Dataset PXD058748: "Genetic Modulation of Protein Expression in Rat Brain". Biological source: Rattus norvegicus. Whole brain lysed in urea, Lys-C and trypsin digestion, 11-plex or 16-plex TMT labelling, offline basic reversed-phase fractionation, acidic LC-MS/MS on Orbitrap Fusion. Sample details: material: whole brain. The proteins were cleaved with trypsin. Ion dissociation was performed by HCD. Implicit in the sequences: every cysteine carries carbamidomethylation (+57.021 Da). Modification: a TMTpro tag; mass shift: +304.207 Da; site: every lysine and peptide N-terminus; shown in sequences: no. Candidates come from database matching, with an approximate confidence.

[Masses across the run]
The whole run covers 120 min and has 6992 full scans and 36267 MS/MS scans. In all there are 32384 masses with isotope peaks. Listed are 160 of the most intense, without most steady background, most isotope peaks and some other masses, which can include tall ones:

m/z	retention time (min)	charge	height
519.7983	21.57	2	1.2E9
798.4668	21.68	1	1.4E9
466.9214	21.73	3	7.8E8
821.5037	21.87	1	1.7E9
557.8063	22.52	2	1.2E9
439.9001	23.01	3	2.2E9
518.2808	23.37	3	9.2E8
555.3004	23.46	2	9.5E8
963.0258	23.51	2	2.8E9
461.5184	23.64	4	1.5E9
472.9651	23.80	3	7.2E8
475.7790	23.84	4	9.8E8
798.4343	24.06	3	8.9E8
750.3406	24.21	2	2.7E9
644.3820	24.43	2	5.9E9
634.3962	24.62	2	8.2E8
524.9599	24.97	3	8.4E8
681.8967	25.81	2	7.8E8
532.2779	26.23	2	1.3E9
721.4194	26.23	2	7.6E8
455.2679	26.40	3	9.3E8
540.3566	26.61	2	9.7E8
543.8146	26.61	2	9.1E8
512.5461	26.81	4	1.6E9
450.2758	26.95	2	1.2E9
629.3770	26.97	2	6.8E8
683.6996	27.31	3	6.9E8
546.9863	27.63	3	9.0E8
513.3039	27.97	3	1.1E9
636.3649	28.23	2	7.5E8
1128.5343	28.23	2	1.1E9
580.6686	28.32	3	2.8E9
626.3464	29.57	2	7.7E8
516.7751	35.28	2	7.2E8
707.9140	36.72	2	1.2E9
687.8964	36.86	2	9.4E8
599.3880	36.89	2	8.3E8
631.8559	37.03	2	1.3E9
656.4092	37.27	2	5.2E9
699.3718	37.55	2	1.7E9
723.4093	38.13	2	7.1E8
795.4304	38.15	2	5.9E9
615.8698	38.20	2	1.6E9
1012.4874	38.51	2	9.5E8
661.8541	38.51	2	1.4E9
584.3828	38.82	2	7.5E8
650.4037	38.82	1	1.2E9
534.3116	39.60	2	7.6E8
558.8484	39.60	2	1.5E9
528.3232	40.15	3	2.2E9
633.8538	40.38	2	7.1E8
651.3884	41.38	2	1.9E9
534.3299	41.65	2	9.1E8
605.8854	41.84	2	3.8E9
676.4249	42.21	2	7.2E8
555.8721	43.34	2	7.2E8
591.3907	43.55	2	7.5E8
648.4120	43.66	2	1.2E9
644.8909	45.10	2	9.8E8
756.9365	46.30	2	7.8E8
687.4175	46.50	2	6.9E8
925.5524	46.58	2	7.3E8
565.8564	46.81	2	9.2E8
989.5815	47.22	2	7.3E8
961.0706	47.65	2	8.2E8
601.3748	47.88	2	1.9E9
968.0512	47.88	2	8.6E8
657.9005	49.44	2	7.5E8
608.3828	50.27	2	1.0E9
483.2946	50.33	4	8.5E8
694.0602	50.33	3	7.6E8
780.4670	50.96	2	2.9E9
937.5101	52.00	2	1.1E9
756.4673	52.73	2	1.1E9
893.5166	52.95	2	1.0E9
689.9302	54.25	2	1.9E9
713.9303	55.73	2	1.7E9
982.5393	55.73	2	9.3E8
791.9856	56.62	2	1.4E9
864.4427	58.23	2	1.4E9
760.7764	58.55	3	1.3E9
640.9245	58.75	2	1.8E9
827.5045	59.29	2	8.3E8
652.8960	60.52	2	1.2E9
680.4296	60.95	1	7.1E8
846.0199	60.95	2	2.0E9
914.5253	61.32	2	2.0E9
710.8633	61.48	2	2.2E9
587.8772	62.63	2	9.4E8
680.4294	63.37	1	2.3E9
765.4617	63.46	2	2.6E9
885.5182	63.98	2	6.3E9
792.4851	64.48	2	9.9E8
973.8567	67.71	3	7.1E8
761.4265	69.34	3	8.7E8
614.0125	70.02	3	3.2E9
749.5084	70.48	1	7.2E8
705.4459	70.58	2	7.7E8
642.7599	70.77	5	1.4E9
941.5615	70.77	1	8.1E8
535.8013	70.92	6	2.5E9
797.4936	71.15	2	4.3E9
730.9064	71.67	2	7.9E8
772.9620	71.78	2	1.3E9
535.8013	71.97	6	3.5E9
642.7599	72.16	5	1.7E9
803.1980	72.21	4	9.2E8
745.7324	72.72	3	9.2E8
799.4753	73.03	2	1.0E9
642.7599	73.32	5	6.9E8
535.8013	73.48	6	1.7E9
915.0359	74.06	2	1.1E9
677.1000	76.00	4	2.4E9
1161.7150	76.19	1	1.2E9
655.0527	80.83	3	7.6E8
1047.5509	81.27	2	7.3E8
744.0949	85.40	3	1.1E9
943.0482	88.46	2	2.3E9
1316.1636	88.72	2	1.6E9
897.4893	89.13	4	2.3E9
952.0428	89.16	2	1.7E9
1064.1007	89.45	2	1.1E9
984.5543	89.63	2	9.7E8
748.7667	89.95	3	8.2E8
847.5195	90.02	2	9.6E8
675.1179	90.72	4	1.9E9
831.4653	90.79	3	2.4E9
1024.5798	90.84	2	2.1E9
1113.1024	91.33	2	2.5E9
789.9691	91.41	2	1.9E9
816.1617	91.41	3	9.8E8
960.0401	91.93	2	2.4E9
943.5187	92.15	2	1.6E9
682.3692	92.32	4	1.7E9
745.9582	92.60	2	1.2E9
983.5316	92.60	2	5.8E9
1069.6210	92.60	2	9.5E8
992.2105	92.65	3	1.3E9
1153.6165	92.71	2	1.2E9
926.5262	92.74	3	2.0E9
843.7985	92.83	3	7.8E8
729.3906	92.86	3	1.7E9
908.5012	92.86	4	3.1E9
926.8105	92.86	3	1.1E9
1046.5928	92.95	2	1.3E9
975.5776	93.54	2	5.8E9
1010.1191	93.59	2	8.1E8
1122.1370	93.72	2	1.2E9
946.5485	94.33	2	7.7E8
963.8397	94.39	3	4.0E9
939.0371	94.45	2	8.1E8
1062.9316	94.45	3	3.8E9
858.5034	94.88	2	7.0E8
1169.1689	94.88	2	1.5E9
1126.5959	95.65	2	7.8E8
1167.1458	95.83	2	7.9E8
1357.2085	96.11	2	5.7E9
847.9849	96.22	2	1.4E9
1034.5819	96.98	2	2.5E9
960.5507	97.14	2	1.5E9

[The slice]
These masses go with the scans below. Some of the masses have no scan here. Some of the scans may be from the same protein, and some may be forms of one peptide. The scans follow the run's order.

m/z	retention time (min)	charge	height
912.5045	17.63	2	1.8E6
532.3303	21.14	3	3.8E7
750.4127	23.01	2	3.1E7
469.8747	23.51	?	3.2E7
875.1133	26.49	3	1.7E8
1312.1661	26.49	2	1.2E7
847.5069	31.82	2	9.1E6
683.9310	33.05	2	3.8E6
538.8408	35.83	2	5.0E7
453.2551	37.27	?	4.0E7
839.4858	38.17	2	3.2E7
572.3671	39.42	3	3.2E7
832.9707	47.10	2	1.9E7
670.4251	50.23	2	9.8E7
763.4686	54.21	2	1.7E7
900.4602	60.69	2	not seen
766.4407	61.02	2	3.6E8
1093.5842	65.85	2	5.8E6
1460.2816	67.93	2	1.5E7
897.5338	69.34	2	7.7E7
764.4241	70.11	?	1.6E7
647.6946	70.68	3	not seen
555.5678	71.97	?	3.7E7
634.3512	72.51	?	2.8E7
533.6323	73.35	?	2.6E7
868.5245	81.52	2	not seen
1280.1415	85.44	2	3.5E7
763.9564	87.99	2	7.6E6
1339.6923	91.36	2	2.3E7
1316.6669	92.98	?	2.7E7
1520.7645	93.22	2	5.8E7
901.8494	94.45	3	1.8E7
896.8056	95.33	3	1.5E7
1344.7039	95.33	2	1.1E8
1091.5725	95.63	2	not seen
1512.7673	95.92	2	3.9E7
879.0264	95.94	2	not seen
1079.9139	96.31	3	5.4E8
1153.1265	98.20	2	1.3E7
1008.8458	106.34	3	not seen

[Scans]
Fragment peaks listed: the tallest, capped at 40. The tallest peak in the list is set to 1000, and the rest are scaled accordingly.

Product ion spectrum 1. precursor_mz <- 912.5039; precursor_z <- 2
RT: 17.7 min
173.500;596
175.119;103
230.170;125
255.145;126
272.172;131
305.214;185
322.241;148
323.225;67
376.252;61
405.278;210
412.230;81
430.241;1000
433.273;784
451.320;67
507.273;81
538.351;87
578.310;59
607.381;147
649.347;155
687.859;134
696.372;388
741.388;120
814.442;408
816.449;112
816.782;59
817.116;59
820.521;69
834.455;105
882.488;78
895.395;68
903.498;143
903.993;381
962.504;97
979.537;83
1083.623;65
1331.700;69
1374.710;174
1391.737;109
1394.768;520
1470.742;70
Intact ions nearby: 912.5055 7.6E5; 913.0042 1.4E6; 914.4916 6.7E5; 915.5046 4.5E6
Likeliest peptide: QPPTAAGRPVDASPR - high, 90%
From: Cytoplasmic dynein 1 light intermediate chain 1 (Dync1li1, Q9QXU8)
Fragment assignments: 175.119 is y1, 255.145 is y2-17, 272.172 is y2, 305.214 is whole tag, 405.278 is a1, 412.230 is y4-18, 430.241 is y4, 433.273 is b1, 687.859 is y14-17^2, 696.372 is y14^2, 741.388 is y7, 816.449 is b14-18^2, 903.498 is prec-18^2, 903.993 is prec-17^2, 1083.623 is b8, 1374.710 is y14-17, 1391.737 is y14, 1394.768 is b11

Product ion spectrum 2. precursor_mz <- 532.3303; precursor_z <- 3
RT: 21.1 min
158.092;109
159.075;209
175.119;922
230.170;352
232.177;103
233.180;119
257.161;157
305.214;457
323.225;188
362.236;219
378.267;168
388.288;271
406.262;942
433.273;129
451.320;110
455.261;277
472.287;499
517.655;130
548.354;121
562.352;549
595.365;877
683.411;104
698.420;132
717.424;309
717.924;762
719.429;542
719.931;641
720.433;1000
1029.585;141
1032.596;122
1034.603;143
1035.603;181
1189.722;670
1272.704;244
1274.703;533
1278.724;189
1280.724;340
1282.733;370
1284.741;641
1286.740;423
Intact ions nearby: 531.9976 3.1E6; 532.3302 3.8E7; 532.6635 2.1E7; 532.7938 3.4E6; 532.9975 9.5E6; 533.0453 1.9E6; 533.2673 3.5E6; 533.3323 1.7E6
Likeliest peptide: TPSTKPTVR - high, 90%
From: MTSS I-BAR domain containing 2 (Mtss2, D4A3S6)
Fragment assignments: 158.092 is y1-17, 175.119 is y1, 257.161 is y2-17, 305.214 is whole tag, 378.267 is a1, 406.262 is b1, 455.261 is y4-17, 472.287 is y4, 562.352 is b5^2, 595.365 is y8^2, 1189.722 is y8

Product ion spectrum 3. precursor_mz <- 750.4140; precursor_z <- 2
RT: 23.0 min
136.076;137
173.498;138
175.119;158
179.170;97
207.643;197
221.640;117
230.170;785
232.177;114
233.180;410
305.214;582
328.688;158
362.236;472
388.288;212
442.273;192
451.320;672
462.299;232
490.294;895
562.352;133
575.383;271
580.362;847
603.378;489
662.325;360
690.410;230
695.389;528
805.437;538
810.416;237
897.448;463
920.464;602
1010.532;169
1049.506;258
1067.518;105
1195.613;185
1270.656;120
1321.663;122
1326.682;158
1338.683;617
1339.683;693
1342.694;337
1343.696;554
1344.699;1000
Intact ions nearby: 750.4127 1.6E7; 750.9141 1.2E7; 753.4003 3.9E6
Likeliest peptide: GQLSDDEK - very high, 99%
From: Myosin heavy chain 11 (Myh11, A0A8I5ZNN9)
Fragment assignments: 305.214 is whole tag, 362.236 is b1, 451.320 is y1, 462.299 is a2, 490.294 is b2, 562.352 is y2-18, 575.383 is a3, 580.362 is y2, 603.378 is b3, 690.410 is b4, 695.389 is y3, 805.437 is b5, 810.416 is y4, 897.448 is y5, 920.464 is b6, 1010.532 is y6, 1049.506 is b7

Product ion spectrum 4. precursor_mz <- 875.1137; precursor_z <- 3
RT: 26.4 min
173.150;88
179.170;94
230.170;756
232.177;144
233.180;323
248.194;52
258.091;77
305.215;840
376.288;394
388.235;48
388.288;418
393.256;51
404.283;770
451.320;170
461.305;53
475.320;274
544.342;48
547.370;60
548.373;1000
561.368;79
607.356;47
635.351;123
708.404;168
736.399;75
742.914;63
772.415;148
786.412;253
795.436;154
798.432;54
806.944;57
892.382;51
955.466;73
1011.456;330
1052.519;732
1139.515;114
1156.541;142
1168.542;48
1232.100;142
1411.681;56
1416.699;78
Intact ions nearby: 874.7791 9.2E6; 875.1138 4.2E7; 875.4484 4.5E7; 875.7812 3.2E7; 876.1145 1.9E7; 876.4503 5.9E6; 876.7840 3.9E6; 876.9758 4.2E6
Likeliest peptide: VACTCDQKPCSCPK - very high, 99%
From: Glutamate decarboxylase 2 (Gad2, Q05683)
Fragment assignments: 258.091 is internal PC, 305.215 is whole tag, 376.288 is a1, 404.283 is b1, 451.320 is y1, 475.320 is b2, 548.373 is y2, 561.368 is internal QK, 607.356 is a3, 635.351 is b3, 708.404 is y3, 736.399 is b4, 742.914 is y7^2, 786.412 is b8^2, 795.436 is y4, 798.432 is y8-17^2, 806.944 is y8^2, 955.466 is y5, 1011.456 is b6, 1052.519 is y6, 1139.515 is b7

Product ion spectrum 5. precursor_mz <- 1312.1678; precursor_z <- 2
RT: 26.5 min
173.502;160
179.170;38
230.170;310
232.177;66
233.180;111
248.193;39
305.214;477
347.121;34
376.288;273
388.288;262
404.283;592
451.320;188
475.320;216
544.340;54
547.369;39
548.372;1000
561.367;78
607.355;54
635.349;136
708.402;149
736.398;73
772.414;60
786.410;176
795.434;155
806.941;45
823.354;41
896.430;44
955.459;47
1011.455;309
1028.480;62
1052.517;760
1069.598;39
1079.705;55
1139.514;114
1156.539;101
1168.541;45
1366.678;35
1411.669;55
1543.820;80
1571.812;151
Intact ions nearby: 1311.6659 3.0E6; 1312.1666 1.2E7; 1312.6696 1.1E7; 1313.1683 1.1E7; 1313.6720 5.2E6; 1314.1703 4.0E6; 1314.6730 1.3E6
The same neutral mass as scan 4, in a different charge state and at about the same time. Recurring here: scan 4's b8^2, y1, y2, y3, y4, y5, y6 and y8^2.
Likeliest peptide: VACTCDQKPCSCPK - very high, 99%
From: Glutamate decarboxylase 2 (Gad2, Q05683)
Fragment assignments: 305.214 is whole tag, 376.288 is a1, 404.283 is b1, 451.320 is y1, 475.320 is b2, 548.372 is y2, 561.367 is internal QK, 607.355 is a3, 635.349 is b3, 708.402 is y3, 736.398 is b4, 786.410 is b8^2, 795.434 is y4, 806.941 is y8^2, 896.430 is b5, 955.459 is y5, 1011.455 is b6, 1052.517 is y6, 1139.514 is b7, 1543.820 is a8, 1571.812 is b8

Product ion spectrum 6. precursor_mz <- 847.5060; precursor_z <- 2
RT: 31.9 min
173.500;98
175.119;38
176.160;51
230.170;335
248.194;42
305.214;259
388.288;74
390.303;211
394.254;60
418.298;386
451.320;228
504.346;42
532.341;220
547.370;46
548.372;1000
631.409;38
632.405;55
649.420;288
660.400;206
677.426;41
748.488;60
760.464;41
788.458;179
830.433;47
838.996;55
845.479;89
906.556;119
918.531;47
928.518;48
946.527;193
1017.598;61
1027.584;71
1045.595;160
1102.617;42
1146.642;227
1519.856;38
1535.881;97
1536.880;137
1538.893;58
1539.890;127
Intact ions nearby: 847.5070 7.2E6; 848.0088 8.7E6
Likeliest peptide: LNQQGTVTPK - very high, 99%
From: SEC14-like 2 (S. cerevisiae) (Sec14l2, Q5EBD0)
Fragment assignments: 305.214 is whole tag, 390.303 is a1, 418.298 is b1, 451.320 is y1, 504.346 is a2, 532.341 is b2, 548.372 is y2, 631.409 is y3-18, 632.405 is a3, 649.420 is y3, 660.400 is b3, 748.488 is y4, 760.464 is a4, 788.458 is b4, 838.996 is prec-17^2, 845.479 is b5, 906.556 is y6, 918.531 is a6, 928.518 is b6-18, 946.527 is b6, 1017.598 is y7-17, 1027.584 is b7-18, 1045.595 is b7, 1146.642 is b8

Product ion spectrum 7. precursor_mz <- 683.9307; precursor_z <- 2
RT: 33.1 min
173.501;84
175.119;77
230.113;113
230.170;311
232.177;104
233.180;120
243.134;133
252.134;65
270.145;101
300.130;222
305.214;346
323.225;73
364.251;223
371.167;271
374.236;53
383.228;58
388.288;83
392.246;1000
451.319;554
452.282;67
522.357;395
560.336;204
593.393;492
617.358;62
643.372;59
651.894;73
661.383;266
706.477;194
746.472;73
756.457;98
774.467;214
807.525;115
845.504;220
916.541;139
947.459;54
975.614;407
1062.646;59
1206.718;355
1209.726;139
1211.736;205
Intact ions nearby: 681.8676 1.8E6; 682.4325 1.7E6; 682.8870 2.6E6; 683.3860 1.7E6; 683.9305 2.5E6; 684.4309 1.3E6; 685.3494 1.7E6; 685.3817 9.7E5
Likeliest peptide: SPATIAAK - very high, 99%
From: MTSS I-BAR domain containing 2 (Mtss2, D4A3S6)
Fragment assignments: 252.134 is internal PAT-18, 270.145 is internal PAT, 305.214 is whole tag, 364.251 is a1, 383.228 is internal PATI, 392.246 is b1, 451.319 is y1, 522.357 is y2, 560.336 is b3, 593.393 is y3, 643.372 is b4-18, 661.383 is b4, 706.477 is y4, 746.472 is a5, 756.457 is b5-18, 774.467 is b5, 807.525 is y5, 845.504 is b6, 916.541 is b7, 975.614 is y7

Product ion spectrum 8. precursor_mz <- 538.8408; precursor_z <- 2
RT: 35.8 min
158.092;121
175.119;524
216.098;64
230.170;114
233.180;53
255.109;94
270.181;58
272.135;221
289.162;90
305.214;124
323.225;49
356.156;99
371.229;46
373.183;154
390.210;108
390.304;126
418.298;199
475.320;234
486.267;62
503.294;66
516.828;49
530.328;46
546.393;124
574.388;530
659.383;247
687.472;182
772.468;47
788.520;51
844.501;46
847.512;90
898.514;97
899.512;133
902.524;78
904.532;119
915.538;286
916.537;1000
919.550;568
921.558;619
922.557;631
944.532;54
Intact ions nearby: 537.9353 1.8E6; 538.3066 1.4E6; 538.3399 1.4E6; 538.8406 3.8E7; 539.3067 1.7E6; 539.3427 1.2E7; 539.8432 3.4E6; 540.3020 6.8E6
Likeliest peptide: IGVITNR - very high, 99%
From: Small ribosomal subunit protein eS4 (Rps4x, P62703)
Fragment assignments: 158.092 is y1-17, 175.119 is y1, 216.098 is internal TN, 270.181 is internal GVI, 272.135 is y2-17, 289.162 is y2, 305.214 is whole tag, 371.229 is internal GVIT, 373.183 is y3-17, 390.210 is y3, 390.304 is a1, 418.298 is b1, 475.320 is b2, 486.267 is y4-17, 503.294 is y4, 530.328 is prec-17^2, 546.393 is a3, 574.388 is b3, 659.383 is y6, 687.472 is b4, 788.520 is b5

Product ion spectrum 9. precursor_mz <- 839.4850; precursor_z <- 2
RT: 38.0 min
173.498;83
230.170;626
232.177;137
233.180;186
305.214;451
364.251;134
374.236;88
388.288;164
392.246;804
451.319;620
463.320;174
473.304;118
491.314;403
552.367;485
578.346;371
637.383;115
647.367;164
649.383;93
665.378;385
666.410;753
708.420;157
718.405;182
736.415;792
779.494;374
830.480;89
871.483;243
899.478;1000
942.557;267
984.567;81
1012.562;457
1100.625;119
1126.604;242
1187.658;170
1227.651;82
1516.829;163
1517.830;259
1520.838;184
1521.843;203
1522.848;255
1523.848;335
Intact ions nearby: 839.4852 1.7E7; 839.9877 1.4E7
Likeliest peptide: SVSSAYINTK - very high, 99%
From: Histidine-rich glycoprotein (Hrg, Q99PS8)
Fragment assignments: 305.214 is whole tag, 364.251 is a1, 392.246 is b1, 451.319 is y1, 463.320 is a2, 473.304 is b2-18, 491.314 is b2, 552.367 is y2, 578.346 is b3, 637.383 is a4, 647.367 is b4-18, 649.383 is y3-17, 665.378 is b4, 666.410 is y3, 708.420 is a5, 718.405 is b5-18, 736.415 is b5, 779.494 is y4, 830.480 is prec-18^2, 871.483 is a6, 899.478 is b6, 942.557 is y5, 984.567 is a7, 1012.562 is b7, 1100.625 is y7, 1126.604 is b8, 1187.658 is y8, 1227.651 is b9

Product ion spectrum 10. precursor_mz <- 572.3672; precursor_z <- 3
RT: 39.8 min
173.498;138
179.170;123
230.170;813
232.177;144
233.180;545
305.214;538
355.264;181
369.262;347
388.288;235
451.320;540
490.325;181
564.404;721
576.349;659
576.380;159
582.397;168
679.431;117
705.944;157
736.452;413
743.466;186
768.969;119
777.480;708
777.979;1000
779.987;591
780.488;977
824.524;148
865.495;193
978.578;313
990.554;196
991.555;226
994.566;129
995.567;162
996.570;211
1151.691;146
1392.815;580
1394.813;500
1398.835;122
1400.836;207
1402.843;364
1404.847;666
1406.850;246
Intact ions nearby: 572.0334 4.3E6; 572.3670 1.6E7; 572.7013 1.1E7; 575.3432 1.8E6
Likeliest peptide: KLEGDLK - low, 55%; or KLEGDIK - low, 40%
From: Myosin heavy chain 11 (Myh11, A0A8I5ZNN9) (or a close relative)
Fragment assignments under the best match: 305.214 is whole tag, 369.262 is b1^2, 451.320 is y1, 490.325 is b3^2, 564.404 is y2, 576.349 is b5^2, 679.431 is y3, 736.452 is y4, 865.495 is y5, 978.578 is y6, 1151.691 is b5

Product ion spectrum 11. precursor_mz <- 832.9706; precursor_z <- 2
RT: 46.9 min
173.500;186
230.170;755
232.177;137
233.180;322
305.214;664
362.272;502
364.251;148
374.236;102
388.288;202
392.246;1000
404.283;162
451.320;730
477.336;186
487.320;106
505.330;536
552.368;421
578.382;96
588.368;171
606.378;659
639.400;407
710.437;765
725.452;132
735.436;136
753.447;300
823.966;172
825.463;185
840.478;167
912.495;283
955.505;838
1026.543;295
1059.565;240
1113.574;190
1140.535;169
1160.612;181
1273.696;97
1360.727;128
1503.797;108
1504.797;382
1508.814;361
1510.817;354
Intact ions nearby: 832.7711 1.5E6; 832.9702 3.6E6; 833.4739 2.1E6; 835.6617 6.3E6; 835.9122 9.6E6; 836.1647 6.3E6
Likeliest peptide: SLTFSDASTK - very high, 99%
From: Metabotropic glutamate receptor 1 (Grm1, P23385)
Fragment assignments: 305.214 is whole tag, 364.251 is a1, 392.246 is b1, 451.320 is y1, 477.336 is a2, 487.320 is b2-18, 505.330 is b2, 552.368 is y2, 578.382 is a3, 588.368 is b3-18, 606.378 is b3, 639.400 is y3, 710.437 is y4, 725.452 is a4, 735.436 is b4-18, 753.447 is b4, 823.966 is prec-18^2, 825.463 is y5, 840.478 is b5, 912.495 is y6, 955.505 is b6, 1026.543 is b7, 1059.565 is y7, 1113.574 is b8, 1160.612 is y8, 1273.696 is y9

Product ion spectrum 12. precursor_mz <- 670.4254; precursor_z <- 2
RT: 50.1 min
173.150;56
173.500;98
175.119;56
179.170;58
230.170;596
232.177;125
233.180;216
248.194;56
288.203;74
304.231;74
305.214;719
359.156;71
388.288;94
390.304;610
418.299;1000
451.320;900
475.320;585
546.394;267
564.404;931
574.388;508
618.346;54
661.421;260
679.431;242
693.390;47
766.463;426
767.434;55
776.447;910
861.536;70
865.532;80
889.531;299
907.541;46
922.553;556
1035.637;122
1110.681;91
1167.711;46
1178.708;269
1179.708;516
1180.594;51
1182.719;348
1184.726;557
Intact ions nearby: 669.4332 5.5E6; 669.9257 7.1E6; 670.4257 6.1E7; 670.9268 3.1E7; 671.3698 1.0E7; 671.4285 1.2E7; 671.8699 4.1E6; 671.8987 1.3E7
Likeliest peptide: IGVSDIK - very high, 99%
From: Calcium/calmodulin-dependent protein kinase kinase 1 (Camkk1, P97756)
Fragment assignments: 305.214 is whole tag, 359.156 is internal GVSD, 390.304 is a1, 418.299 is b1, 451.320 is y1, 475.320 is b2, 546.394 is a3, 564.404 is y2, 574.388 is b3, 661.421 is b4, 679.431 is y3, 766.463 is y4, 776.447 is b5, 861.536 is a6, 865.532 is y5, 889.531 is b6, 922.553 is y6

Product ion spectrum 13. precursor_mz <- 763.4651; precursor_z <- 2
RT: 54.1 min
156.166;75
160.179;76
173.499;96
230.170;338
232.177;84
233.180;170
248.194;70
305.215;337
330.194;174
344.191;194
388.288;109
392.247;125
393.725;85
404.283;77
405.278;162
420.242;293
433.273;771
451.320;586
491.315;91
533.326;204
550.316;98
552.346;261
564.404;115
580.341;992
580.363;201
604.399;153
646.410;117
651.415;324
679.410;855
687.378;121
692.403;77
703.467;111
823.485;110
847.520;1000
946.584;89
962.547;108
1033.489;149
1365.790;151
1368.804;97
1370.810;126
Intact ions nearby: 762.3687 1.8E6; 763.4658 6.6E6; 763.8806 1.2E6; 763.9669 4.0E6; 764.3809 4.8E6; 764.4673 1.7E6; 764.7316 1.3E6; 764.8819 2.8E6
Likeliest peptide: QFVPAVEK - very high, 98%
From: Elongation factor G, mitochondrial (Gfm1, Q07803)
Fragment assignments: 305.215 is whole tag, 405.278 is a1, 433.273 is b1, 451.320 is y1, 552.346 is a2, 580.341 is b2, 580.363 is y2, 651.415 is a3, 679.410 is b3, 847.520 is y5

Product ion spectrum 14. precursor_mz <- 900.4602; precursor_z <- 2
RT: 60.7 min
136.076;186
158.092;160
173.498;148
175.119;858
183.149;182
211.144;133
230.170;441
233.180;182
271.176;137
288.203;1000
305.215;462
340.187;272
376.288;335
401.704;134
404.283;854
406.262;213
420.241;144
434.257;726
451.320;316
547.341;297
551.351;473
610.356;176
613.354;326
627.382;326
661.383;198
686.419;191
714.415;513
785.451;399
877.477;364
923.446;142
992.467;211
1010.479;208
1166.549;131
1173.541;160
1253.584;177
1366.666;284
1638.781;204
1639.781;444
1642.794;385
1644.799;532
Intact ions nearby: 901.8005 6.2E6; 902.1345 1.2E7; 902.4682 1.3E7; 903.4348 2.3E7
Likeliest peptide: ELSCESYPIELR - very high, 99%
From: Adhesion G protein-coupled receptor L3 (Adgrl3, Q9Z173)
Fragment assignments: 136.076 is immonium Y, 158.092 is y1-17, 175.119 is y1, 183.149 is internal PI-28, 211.144 is internal PI, 271.176 is y2-17, 288.203 is y2, 305.215 is whole tag, 340.187 is internal PIE, 406.262 is a1, 434.257 is b1, 547.341 is b2, 610.356 is y5-17, 627.382 is y5, 877.477 is y7, 923.446 is b5, 992.467 is b6-18, 1010.479 is b6, 1166.549 is y9, 1173.541 is b7, 1253.584 is y10, 1366.666 is y11

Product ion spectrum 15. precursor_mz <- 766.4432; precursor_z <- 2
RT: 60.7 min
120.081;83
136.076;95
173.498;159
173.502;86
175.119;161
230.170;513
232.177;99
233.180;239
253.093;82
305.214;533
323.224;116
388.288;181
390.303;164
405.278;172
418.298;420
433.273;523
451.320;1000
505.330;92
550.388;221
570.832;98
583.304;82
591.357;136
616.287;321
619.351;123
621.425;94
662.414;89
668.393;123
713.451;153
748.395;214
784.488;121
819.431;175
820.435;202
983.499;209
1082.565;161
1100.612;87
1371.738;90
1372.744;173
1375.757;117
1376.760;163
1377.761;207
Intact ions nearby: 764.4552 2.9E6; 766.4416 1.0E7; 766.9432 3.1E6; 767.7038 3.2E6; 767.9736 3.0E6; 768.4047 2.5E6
Likeliest peptide: QWEAYVK - very high, 99%
From: Ubiquitin carboxyl-terminal hydrolase 11 (Usp11, Q5D006)
Fragment assignments: 136.076 is immonium Y, 305.214 is whole tag, 405.278 is a1, 433.273 is b1, 451.320 is y1, 550.388 is y2, 591.357 is a2, 619.351 is b2, 713.451 is y3, 748.395 is b3, 784.488 is y4, 819.431 is b4

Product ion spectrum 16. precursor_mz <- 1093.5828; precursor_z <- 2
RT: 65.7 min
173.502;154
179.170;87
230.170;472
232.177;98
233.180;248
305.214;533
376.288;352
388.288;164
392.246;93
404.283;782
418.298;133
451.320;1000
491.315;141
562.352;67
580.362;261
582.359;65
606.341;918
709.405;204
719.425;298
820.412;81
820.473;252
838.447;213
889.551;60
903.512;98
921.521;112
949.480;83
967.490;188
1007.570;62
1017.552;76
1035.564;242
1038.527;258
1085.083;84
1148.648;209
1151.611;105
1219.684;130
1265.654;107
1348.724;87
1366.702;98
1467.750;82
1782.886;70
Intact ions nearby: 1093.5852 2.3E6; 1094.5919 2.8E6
Likeliest peptide: VSDLTTNLAEEEEK - very high, 99%
From: Myosin heavy chain 11 (Myh11, A0A8I5ZNN9)
Fragment assignments: 305.214 is whole tag, 376.288 is a1, 404.283 is b1, 451.320 is y1, 491.315 is b2, 562.352 is y2-18, 580.362 is y2, 606.341 is b3, 709.405 is y3, 719.425 is b4, 820.473 is b5, 838.447 is y4, 903.512 is b6-18, 921.521 is b6, 949.480 is y5-18, 967.490 is y5, 1007.570 is a7, 1017.552 is b7-18, 1035.564 is b7, 1038.527 is y6, 1085.083 is prec-17^2, 1148.648 is b8, 1151.611 is y7, 1219.684 is b9, 1265.654 is y8, 1348.724 is b10, 1366.702 is y9, 1467.750 is y10, 1782.886 is y13

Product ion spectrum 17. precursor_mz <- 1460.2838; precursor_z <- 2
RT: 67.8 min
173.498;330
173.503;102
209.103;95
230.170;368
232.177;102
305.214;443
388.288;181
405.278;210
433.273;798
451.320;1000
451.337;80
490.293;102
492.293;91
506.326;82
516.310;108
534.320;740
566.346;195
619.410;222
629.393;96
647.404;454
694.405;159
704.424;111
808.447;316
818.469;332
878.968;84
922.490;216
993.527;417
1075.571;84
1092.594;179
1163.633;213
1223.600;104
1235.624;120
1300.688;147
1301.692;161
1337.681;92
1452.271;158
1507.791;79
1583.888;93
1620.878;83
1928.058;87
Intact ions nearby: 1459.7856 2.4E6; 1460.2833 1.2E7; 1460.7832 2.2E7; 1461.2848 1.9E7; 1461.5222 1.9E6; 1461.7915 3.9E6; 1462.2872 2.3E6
Likeliest peptide: QTIGNSCGTIGLIHAVANNQDK - very high, 99%
From: Ubiquitin carboxyl-terminal hydrolase isozyme L1 (Uchl1, Q00981)
Fragment assignments: 209.103 is internal HA, 305.214 is whole tag, 405.278 is a1, 433.273 is b1, 451.320 is y1, 506.326 is a2, 516.310 is b2-18, 534.320 is b2, 566.346 is y2, 619.410 is a3, 629.393 is b3-18, 647.404 is b3, 694.405 is y3, 704.424 is b4, 808.447 is y4, 818.469 is b5, 878.968 is b14^2, 922.490 is y5, 993.527 is y6, 1075.571 is y7-17, 1092.594 is y7, 1163.633 is y8, 1223.600 is b9, 1300.688 is y9, 1301.692 is y9+i, 1583.888 is y12

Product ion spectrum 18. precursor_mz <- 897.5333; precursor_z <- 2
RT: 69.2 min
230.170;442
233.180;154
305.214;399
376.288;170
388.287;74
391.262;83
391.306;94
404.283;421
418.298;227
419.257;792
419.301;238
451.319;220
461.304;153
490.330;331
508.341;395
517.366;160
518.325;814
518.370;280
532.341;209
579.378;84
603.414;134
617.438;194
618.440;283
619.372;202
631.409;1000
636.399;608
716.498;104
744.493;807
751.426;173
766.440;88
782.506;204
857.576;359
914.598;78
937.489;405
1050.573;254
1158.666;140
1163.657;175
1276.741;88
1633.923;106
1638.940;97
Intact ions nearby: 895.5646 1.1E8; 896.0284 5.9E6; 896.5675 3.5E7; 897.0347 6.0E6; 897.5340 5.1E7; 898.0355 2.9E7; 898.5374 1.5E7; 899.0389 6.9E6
Likeliest peptide: NVLLLGEDGAGK - very high, 99%
From: Cytoplasmic dynein 1 light intermediate chain 1 (Dync1li1, Q9QXU8)
Fragment assignments: 305.214 is whole tag, 391.262 is a1, 419.257 is b1, 451.319 is y1, 490.330 is a2, 508.341 is y2, 518.325 is b2, 579.378 is y3, 603.414 is a3, 619.372 is y4-17, 631.409 is b3, 636.399 is y4, 716.498 is a4, 744.493 is b4, 751.426 is y5, 857.576 is b5, 914.598 is b6, 937.489 is y7, 1050.573 is y8, 1158.666 is b8, 1163.657 is y9, 1276.741 is y10

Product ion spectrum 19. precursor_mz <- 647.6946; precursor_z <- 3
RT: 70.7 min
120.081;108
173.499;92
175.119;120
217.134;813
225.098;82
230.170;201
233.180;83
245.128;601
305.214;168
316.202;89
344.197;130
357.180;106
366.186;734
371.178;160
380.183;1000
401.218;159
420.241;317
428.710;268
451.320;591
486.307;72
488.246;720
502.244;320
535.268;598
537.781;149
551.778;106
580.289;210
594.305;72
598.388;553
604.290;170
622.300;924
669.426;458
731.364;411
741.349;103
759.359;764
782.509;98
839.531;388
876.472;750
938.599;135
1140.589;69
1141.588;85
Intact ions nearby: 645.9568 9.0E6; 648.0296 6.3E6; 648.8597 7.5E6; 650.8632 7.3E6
Likeliest peptide: DDSHPFVGLAFK - very high, 99%
From: Elongation factor G, mitochondrial (Gfm1, Q07803)
Fragment assignments: 120.081 is immonium F, 217.134 is internal PF-28, 225.098 is internal SH, 245.128 is internal PF, 305.214 is whole tag, 344.197 is internal PFV, 371.178 is b4-18^2, 380.183 is b4^2, 401.218 is internal PFVG, 420.241 is b1, 428.710 is b5^2, 451.320 is y1, 502.244 is b6^2, 535.268 is b2, 551.778 is b7^2, 580.289 is b8^2, 594.305 is a3, 598.388 is y2, 604.290 is b3-18, 622.300 is b3, 669.426 is y3, 731.364 is a4, 741.349 is b4-18, 759.359 is b4, 782.509 is y4, 839.531 is y5, 938.599 is y6

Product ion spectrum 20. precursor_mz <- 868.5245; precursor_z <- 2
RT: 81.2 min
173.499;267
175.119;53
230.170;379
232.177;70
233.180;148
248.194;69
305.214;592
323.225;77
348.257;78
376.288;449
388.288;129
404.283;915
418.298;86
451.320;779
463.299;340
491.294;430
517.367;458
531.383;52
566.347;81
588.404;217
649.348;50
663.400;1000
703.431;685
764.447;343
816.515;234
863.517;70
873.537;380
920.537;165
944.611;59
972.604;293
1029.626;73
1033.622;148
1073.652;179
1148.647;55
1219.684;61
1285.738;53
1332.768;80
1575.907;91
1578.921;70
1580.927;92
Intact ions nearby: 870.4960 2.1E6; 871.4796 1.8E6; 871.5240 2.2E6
Likeliest peptide: VLADLGVTPDK - very high, 99%
From: Protein kinase C epsilon type (Prkce, P09216)
Fragment assignments: 305.214 is whole tag, 376.288 is a1, 404.283 is b1, 451.320 is y1, 517.367 is b2, 566.347 is y2, 588.404 is b3, 663.400 is y3, 703.431 is b4, 764.447 is y4, 816.515 is b5, 863.517 is y5, 873.537 is b6, 920.537 is y6, 944.611 is a7, 972.604 is b7, 1033.622 is y7, 1073.652 is b8, 1148.647 is y8, 1219.684 is y9, 1285.738 is b10, 1332.768 is y10

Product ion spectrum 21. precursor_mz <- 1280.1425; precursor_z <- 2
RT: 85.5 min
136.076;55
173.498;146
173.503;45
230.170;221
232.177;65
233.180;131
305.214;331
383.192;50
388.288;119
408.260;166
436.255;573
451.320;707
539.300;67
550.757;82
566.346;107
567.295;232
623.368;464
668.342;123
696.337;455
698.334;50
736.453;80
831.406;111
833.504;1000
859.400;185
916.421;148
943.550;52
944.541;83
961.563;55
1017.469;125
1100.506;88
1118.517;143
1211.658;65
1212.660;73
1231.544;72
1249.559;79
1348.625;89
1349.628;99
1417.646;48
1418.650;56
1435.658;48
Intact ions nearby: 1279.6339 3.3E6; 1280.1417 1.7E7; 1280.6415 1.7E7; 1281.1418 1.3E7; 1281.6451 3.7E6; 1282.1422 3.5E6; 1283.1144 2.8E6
Likeliest peptide: MMEYGTTMVSYQPLGDK - very high, 99%
From: Glutamate decarboxylase 2 (Gad2, Q05683)
Fragment assignments: 136.076 is immonium Y, 305.214 is whole tag, 383.192 is internal PLGD, 408.260 is a1, 436.255 is b1, 451.320 is y1, 539.300 is a2, 566.346 is y2, 567.295 is b2, 623.368 is y3, 668.342 is a3, 696.337 is b3, 736.453 is y4, 831.406 is a4, 833.504 is y5, 859.400 is b4, 916.421 is b5, 943.550 is y6-18, 944.541 is y6-17, 961.563 is y6, 1017.469 is b6, 1100.506 is b7-18, 1118.517 is b7, 1211.658 is y8, 1212.660 is y8+i, 1231.544 is b8-18, 1249.559 is b8, 1348.625 is b9, 1349.628 is b9+i, 1417.646 is b10-18, 1418.650 is b10-18+i, 1435.658 is b10

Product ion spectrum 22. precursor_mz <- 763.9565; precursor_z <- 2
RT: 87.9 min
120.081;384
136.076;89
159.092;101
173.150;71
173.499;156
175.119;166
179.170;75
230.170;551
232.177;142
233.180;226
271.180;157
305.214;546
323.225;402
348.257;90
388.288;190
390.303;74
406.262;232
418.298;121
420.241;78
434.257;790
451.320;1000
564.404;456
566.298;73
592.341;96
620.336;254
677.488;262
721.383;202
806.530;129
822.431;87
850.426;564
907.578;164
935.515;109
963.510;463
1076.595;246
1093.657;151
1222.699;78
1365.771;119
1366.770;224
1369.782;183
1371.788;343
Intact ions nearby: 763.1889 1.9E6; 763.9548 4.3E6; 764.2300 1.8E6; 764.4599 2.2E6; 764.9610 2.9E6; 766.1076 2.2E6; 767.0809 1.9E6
Likeliest peptide: EWTELLK - very high, 99%
From: ubiquitinyl hydrolase 1 (Otud7a, A0ABK0LYK0)
Fragment assignments: 159.092 is immonium W, 305.214 is whole tag, 406.262 is a1, 434.257 is b1, 451.320 is y1, 564.404 is y2, 592.341 is a2, 620.336 is b2, 677.488 is y3, 721.383 is b3, 806.530 is y4, 822.431 is a4, 850.426 is b4, 907.578 is y5, 935.515 is a5, 963.510 is b5, 1076.595 is b6, 1093.657 is y6

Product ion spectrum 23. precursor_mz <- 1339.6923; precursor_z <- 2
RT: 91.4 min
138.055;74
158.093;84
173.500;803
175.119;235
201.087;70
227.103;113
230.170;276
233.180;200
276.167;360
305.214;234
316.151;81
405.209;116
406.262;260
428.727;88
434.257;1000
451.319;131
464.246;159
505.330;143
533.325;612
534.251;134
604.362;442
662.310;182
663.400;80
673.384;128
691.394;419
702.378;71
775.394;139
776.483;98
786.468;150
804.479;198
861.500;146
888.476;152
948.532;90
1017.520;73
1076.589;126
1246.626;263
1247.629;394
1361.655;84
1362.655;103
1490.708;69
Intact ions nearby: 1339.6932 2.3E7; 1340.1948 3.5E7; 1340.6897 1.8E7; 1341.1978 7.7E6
Likeliest peptide: EVASLGSQLQDTQELLQEETR - very high, 99%
From: Myosin heavy chain 11 (Myh11, A0A8I5ZNN9)
Fragment assignments: 158.093 is y1-17, 175.119 is y1, 276.167 is y2, 305.214 is whole tag, 405.209 is y3, 406.262 is a1, 434.257 is b1, 505.330 is a2, 533.325 is b2, 534.251 is y4, 604.362 is b3, 662.310 is y5, 663.400 is a4, 673.384 is b4-18, 691.394 is b4, 775.394 is y6, 776.483 is a5, 786.468 is b5-18, 804.479 is b5, 861.500 is b6, 888.476 is y7, 948.532 is b7, 1017.520 is y8, 1076.589 is b8, 1246.626 is y10, 1247.629 is y10+i, 1361.655 is y11, 1362.655 is y11+i

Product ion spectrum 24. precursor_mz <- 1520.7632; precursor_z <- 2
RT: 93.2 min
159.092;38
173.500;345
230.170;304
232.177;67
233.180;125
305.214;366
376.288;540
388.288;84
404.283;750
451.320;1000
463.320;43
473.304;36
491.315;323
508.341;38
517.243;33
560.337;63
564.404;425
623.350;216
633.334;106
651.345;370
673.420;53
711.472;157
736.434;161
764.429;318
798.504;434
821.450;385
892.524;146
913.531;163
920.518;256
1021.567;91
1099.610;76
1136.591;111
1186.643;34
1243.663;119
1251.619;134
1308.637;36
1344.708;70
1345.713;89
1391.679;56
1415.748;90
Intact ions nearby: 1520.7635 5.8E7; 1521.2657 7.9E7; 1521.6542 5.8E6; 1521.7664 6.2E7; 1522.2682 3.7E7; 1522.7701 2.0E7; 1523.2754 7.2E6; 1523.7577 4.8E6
Likeliest peptide: VSCLGVTDDGM[+15.9949]AVATGSWDSFLK - very high, 99%
From: Guanine nucleotide-binding protein G(I)/G(S)/G(T) subunit beta-2 (Gnb2, P54313) (or a close relative)
Fragment assignments: 159.092 is immonium W, 305.214 is whole tag, 376.288 is a1, 404.283 is b1, 451.320 is y1, 463.320 is a2, 473.304 is b2-18, 491.315 is b2, 564.404 is y2, 623.350 is a3, 633.334 is b3-18, 651.345 is b3, 711.472 is y3, 736.434 is a4, 764.429 is b4, 798.504 is y4, 821.450 is b5, 892.524 is a6, 913.531 is y5, 920.518 is b6, 1021.567 is b7, 1099.610 is y6, 1136.591 is b8, 1186.643 is y7, 1243.663 is y8, 1251.619 is b9, 1308.637 is b10, 1344.708 is y9, 1345.713 is y9+i, 1391.679 is b11-64, 1415.748 is y10

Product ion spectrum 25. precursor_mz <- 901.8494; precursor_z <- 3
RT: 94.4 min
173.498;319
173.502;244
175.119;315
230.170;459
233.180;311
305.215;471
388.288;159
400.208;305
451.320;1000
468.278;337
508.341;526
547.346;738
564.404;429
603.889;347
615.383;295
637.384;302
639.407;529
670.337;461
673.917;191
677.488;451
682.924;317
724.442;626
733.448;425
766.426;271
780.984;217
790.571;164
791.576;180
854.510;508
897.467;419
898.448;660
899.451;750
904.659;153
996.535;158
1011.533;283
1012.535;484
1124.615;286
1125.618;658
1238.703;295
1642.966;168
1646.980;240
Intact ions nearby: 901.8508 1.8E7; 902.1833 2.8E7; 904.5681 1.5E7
Likeliest peptide: KLQDLASTIEVMEEGK - very high, 99%
From: Myosin heavy chain 11 (Myh11, A0A8I5ZNN9)
Fragment assignments: 305.215 is whole tag, 451.320 is y1, 508.341 is y2, 547.346 is b4^2, 603.889 is b5^2, 637.384 is y3, 639.407 is b6^2, 673.917 is b7-18^2, 682.924 is b7^2, 724.442 is b8-18^2, 733.448 is b8^2, 766.426 is y4, 780.984 is b9-18^2, 854.510 is b10^2, 897.467 is y5, 996.535 is y6
Further peaks fit a co-eluting peptide: YSDIDIILLK [z=2] - 564.404 is y2, 670.337 is b3, 677.488 is y3, 790.571 is y4, 898.448 is b5, 1011.533 is b6, 1124.615 is b7

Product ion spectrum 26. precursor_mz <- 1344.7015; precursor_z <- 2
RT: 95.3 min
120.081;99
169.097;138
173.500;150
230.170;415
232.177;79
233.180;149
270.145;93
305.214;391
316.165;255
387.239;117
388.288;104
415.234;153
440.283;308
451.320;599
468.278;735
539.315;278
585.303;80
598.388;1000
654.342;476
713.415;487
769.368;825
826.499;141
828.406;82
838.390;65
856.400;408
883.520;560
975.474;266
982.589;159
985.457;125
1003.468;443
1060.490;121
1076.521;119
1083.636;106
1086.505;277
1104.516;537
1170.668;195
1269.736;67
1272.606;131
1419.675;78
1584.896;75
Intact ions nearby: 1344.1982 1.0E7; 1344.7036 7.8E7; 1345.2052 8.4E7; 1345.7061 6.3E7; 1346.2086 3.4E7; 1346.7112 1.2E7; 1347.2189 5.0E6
Likeliest peptide: YADDSFTPAFVSTVGIDFK - very high, 99%
From: Ras-related protein Rab-3A (Rab3a, P63012) (or a close relative)
Fragment assignments: 120.081 is immonium F, 169.097 is internal PA, 270.145 is internal TPA, 305.214 is whole tag, 316.165 is internal PAF, 415.234 is internal PAFV, 440.283 is a1, 451.320 is y1, 468.278 is b1, 539.315 is b2, 598.388 is y2, 654.342 is b3, 713.415 is y3, 769.368 is b4, 826.499 is y4, 828.406 is a5, 838.390 is b5-18, 856.400 is b5, 883.520 is y5, 975.474 is a6, 982.589 is y6, 985.457 is b6-18, 1003.468 is b6, 1076.521 is a7, 1083.636 is y7, 1086.505 is b7-18, 1104.516 is b7, 1170.668 is y8, 1269.736 is y9, 1272.606 is b9, 1419.675 is b10, 1584.896 is y12

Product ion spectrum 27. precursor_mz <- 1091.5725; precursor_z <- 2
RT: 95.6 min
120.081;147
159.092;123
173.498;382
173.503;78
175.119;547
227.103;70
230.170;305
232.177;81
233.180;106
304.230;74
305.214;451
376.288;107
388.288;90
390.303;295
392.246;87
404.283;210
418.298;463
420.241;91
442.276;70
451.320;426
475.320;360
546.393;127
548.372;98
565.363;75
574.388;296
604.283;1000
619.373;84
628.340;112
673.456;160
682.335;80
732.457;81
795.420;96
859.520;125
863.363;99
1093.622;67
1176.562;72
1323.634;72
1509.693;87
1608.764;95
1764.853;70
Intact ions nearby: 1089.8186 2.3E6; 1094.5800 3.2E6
Likeliest peptide: LGVVGEFSLIGSDGWADR - very high, 99%
From: Metabotropic glutamate receptor 1 (Grm1, P23385)
Fragment assignments: 120.081 is immonium F, 159.092 is immonium W, 175.119 is y1, 305.214 is whole tag, 390.303 is a1, 418.298 is b1, 475.320 is b2, 546.393 is a3, 574.388 is b3, 604.283 is y5, 673.456 is b4, 859.520 is b6, 863.363 is y8, 1093.622 is b8, 1176.562 is y11, 1323.634 is y12, 1509.693 is y14, 1608.764 is y15, 1764.853 is y17

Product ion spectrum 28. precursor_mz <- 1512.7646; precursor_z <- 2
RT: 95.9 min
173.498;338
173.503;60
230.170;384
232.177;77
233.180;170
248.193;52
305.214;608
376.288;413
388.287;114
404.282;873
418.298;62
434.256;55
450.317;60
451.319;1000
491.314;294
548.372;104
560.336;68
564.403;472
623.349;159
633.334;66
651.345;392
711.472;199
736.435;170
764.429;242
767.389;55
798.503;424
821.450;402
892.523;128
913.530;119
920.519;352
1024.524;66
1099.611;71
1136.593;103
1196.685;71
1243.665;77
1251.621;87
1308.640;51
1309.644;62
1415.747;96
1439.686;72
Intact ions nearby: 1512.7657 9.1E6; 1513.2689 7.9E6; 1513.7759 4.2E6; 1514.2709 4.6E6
Compared with scan 24, the neutral mass is about 16.00 Da lighter. Recurring here: that scan's y1, y2, y3, y4, y5, y6, y8 and y10.
Likeliest peptide: VSCLGVTDDGMAVATGSWDSFLK - very high, 99%
From: Guanine nucleotide-binding protein G(I)/G(S)/G(T) subunit beta-2 (Gnb2, P54313) (or a close relative)
Fragment assignments: 305.214 is whole tag, 376.288 is a1, 404.282 is b1, 451.319 is y1, 491.314 is b2, 564.403 is y2, 623.349 is a3, 633.334 is b3-18, 651.345 is b3, 711.472 is y3, 736.435 is a4, 764.429 is b4, 798.503 is y4, 821.450 is b5, 892.523 is a6, 913.530 is y5, 920.519 is b6, 1099.611 is y6, 1136.593 is b8, 1243.665 is y8, 1251.621 is b9, 1308.640 is b10, 1309.644 is b10+i, 1415.747 is y10, 1439.686 is b11

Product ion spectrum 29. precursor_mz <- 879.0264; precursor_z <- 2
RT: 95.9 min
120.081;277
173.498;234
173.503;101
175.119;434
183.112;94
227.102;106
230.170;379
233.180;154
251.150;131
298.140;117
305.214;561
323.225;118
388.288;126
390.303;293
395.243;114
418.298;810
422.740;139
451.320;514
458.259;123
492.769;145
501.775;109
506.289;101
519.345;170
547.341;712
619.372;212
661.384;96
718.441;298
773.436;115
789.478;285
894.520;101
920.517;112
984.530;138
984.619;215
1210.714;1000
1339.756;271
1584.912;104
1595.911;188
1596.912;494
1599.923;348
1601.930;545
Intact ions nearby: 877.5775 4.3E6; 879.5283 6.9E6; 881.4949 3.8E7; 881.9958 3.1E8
Likeliest peptide: LEPEAASLLLQLR - high, 90%
From: 3'-5' RNA helicase YTHDC2 (Ythdc2, A0A8I5ZKH1)
Fragment assignments: 175.119 is y1, 227.102 is internal EP, 298.140 is internal PEA, 305.214 is whole tag, 390.303 is a1, 418.298 is b1, 519.345 is a2, 547.341 is b2, 773.436 is b4, 984.530 is b7-18, 984.619 is y9, 1210.714 is y11, 1339.756 is y12

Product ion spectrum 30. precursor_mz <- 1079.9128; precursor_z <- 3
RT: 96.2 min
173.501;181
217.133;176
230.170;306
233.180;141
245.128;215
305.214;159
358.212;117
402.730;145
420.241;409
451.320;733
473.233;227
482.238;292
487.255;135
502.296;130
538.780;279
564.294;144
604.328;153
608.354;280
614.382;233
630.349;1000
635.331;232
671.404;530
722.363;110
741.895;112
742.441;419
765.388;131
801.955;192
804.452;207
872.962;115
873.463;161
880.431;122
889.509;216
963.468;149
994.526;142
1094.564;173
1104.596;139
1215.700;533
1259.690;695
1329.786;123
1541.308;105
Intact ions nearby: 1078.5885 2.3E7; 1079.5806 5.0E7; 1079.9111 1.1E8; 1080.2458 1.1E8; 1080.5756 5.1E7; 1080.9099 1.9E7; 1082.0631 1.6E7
Likeliest peptide: DRIDNLIDPGSPFLEFSQFAGYK - high, 90%
From: Methylcrotonoyl-CoA carboxylase beta chain, mitochondrial (Mccc2, Q5XIT9)
Fragment assignments: 217.133 is internal PF-28, 245.128 is internal PF, 305.214 is whole tag, 358.212 is internal PFL, 402.730 is b4^2, 420.241 is b1, 451.320 is y1, 487.255 is internal PFLE, 614.382 is y2, 630.349 is b8^2, 671.404 is y3, 741.895 is b11-18^2, 742.441 is y4, 804.452 is b4, 872.962 is b13^2, 873.463 is b13^2+i, 889.509 is y5, 1104.596 is y7, 1259.690 is b8

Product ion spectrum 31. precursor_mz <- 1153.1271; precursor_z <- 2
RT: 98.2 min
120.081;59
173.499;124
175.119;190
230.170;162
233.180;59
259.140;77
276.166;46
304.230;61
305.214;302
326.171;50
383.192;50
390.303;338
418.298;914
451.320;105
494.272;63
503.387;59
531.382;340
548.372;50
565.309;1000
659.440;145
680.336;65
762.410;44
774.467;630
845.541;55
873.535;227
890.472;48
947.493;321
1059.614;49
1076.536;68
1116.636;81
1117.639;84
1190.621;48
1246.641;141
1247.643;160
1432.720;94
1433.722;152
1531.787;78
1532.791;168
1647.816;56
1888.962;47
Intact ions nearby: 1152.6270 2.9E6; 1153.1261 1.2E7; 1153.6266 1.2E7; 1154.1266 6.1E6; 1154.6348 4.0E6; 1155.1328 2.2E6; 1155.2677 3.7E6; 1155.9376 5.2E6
Likeliest peptide: LIQDVWGIEGPIDAAFTR - very high, 99%
From: Aa1018 (Vtn, Q7TQ11)
Fragment assignments: 120.081 is immonium F, 175.119 is y1, 259.140 is y2-17, 276.166 is y2, 305.214 is whole tag, 326.171 is internal PID, 383.192 is internal GPID, 390.303 is a1, 418.298 is b1, 494.272 is y4, 503.387 is a2, 531.382 is b2, 565.309 is y5, 659.440 is b3, 680.336 is y6, 774.467 is b4, 845.541 is a5, 873.535 is b5, 890.472 is y8, 947.493 is y9, 1059.614 is b6, 1076.536 is y10, 1116.636 is b7, 1117.639 is b7+i, 1246.641 is y12, 1247.643 is y12+i, 1432.720 is y13, 1433.722 is y13+i, 1531.787 is y14

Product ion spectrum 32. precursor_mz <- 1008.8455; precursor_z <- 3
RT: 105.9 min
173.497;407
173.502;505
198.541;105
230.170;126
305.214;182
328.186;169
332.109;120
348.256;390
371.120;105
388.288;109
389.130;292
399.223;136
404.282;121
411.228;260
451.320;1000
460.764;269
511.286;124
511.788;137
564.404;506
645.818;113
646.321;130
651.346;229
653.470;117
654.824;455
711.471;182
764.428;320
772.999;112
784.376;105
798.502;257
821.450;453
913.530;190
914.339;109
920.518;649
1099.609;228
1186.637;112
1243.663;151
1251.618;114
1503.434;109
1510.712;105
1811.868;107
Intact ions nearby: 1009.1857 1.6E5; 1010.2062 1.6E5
The same neutral mass as scan 28, in a different charge state, but 10 min later. Recurring here: scan 28's b9, y1, y2, y3, y4, y5, y6 and y8.
Likeliest peptide: VSCLGVTDDGMAVATGSWDSFLK - very high, 99%
From: Guanine nucleotide-binding protein G(I)/G(S)/G(T) subunit beta-2 (Gnb2, P54313) (or a close relative)
Fragment assignments: 305.214 is whole tag, 332.109 is internal TDD, 389.130 is internal TDDG, 404.282 is b1, 451.320 is y1, 564.404 is y2, 651.346 is b3, 711.471 is y3, 764.428 is b4, 798.502 is y4, 821.450 is b5, 913.530 is y5, 920.518 is b6, 1099.609 is y6, 1186.637 is y7, 1243.663 is y8, 1251.618 is b9, 1510.712 is b12

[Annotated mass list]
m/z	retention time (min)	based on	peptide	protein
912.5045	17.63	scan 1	QPPTAAGRPVDASPR	Dync1li1
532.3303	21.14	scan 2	TPSTKPTVR	Mtss2
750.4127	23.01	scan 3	GQLSDDEK	Myh11
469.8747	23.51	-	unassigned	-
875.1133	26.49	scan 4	VACTCDQKPCSCPK	Gad2
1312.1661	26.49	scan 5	VACTCDQKPCSCPK	Gad2
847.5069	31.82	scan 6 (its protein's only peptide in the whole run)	LNQQGTVTPK	Sec14l2 (rests on one peptide)
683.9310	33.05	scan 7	SPATIAAK	Mtss2
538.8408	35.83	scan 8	IGVITNR	Rps4x
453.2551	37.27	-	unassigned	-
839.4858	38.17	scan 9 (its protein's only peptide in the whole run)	SVSSAYINTK	Hrg (rests on one peptide)
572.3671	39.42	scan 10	KLEGDLK (I or L uncertain)	Myh11 (or a close relative)
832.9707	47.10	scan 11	SLTFSDASTK	Grm1
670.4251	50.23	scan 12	IGVSDIK	Camkk1
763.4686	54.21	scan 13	QFVPAVEK	Gfm1
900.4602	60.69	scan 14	ELSCESYPIELR	Adgrl3
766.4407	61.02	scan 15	QWEAYVK	Usp11
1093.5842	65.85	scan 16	VSDLTTNLAEEEEK	Myh11
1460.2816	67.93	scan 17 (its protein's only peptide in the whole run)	QTIGNSCGTIGLIHAVANNQDK	Uchl1 (rests on one peptide)
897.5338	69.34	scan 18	NVLLLGEDGAGK	Dync1li1
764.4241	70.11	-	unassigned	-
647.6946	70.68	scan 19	DDSHPFVGLAFK	Gfm1
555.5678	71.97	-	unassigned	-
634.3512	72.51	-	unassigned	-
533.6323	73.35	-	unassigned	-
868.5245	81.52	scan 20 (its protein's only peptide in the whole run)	VLADLGVTPDK	Prkce (rests on one peptide)
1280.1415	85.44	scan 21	MMEYGTTMVSYQPLGDK	Gad2
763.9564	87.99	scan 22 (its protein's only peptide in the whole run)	EWTELLK	Otud7a (rests on one peptide)
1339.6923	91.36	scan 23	EVASLGSQLQDTQELLQEETR	Myh11
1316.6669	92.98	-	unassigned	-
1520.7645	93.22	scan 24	VSCLGVTDDGM[+15.9949]AVATGSWDSFLK	Gnb2 (or a close relative)
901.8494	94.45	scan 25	KLQDLASTIEVMEEGK	Myh11
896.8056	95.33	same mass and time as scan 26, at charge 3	YADDSFTPAFVSTVGIDFK	Rab3a (or a close relative)
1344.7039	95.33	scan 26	YADDSFTPAFVSTVGIDFK	Rab3a (or a close relative)
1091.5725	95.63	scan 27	LGVVGEFSLIGSDGWADR	Grm1
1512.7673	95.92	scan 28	VSCLGVTDDGMAVATGSWDSFLK	Gnb2 (or a close relative)
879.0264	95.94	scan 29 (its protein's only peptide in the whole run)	LEPEAASLLLQLR	Ythdc2 (rests on one peptide)
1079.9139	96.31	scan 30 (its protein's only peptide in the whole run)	DRIDNLIDPGSPFLEFSQFAGYK	Mccc2 (rests on one peptide)
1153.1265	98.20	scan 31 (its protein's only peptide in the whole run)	LIQDVWGIEGPIDAAFTR	Vtn (rests on one peptide)
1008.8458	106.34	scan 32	VSCLGVTDDGMAVATGSWDSFLK	Gnb2 (or a close relative)

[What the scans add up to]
- Scans 1 and 18: 2 peptides of Cytoplasmic dynein 1 light intermediate chain 1 (Dync1li1, Q9QXU8). These scans cover residues 69-80 and 386-400 of its 523 residues.
- Scans 2 and 7: 2 peptides of MTSS I-BAR domain containing 2 (Mtss2, D4A3S6). These scans cover residues 426-433 and 565-573 of its 750 residues.
- Scans 3, 10, 16, 23 and 25: 5 peptides of Myosin heavy chain 11 (Myh11, A0A8I5ZNN9). These scans cover residues 5-12, 1015-1028, 1316-1336, 1386-1401 and 1628-1634 of its 1980 residues. 1 of the peptides could also come from a close relative.
- Scans 4, 5 and 21: 2 peptides of Glutamate decarboxylase 2 (Gad2, Q05683). These scans cover residues 71-84 and 537-553 of its 585 residues.
- Scans 11 and 27: 2 peptides of Metabotropic glutamate receptor 1 (Grm1, P23385). These scans cover residues 306-323 and 943-952 of its 1199 residues.
- Scans 13 and 19: 2 peptides of Elongation factor G, mitochondrial (Gfm1, Q07803). These scans cover residues 348-359 and 581-588 of its 751 residues.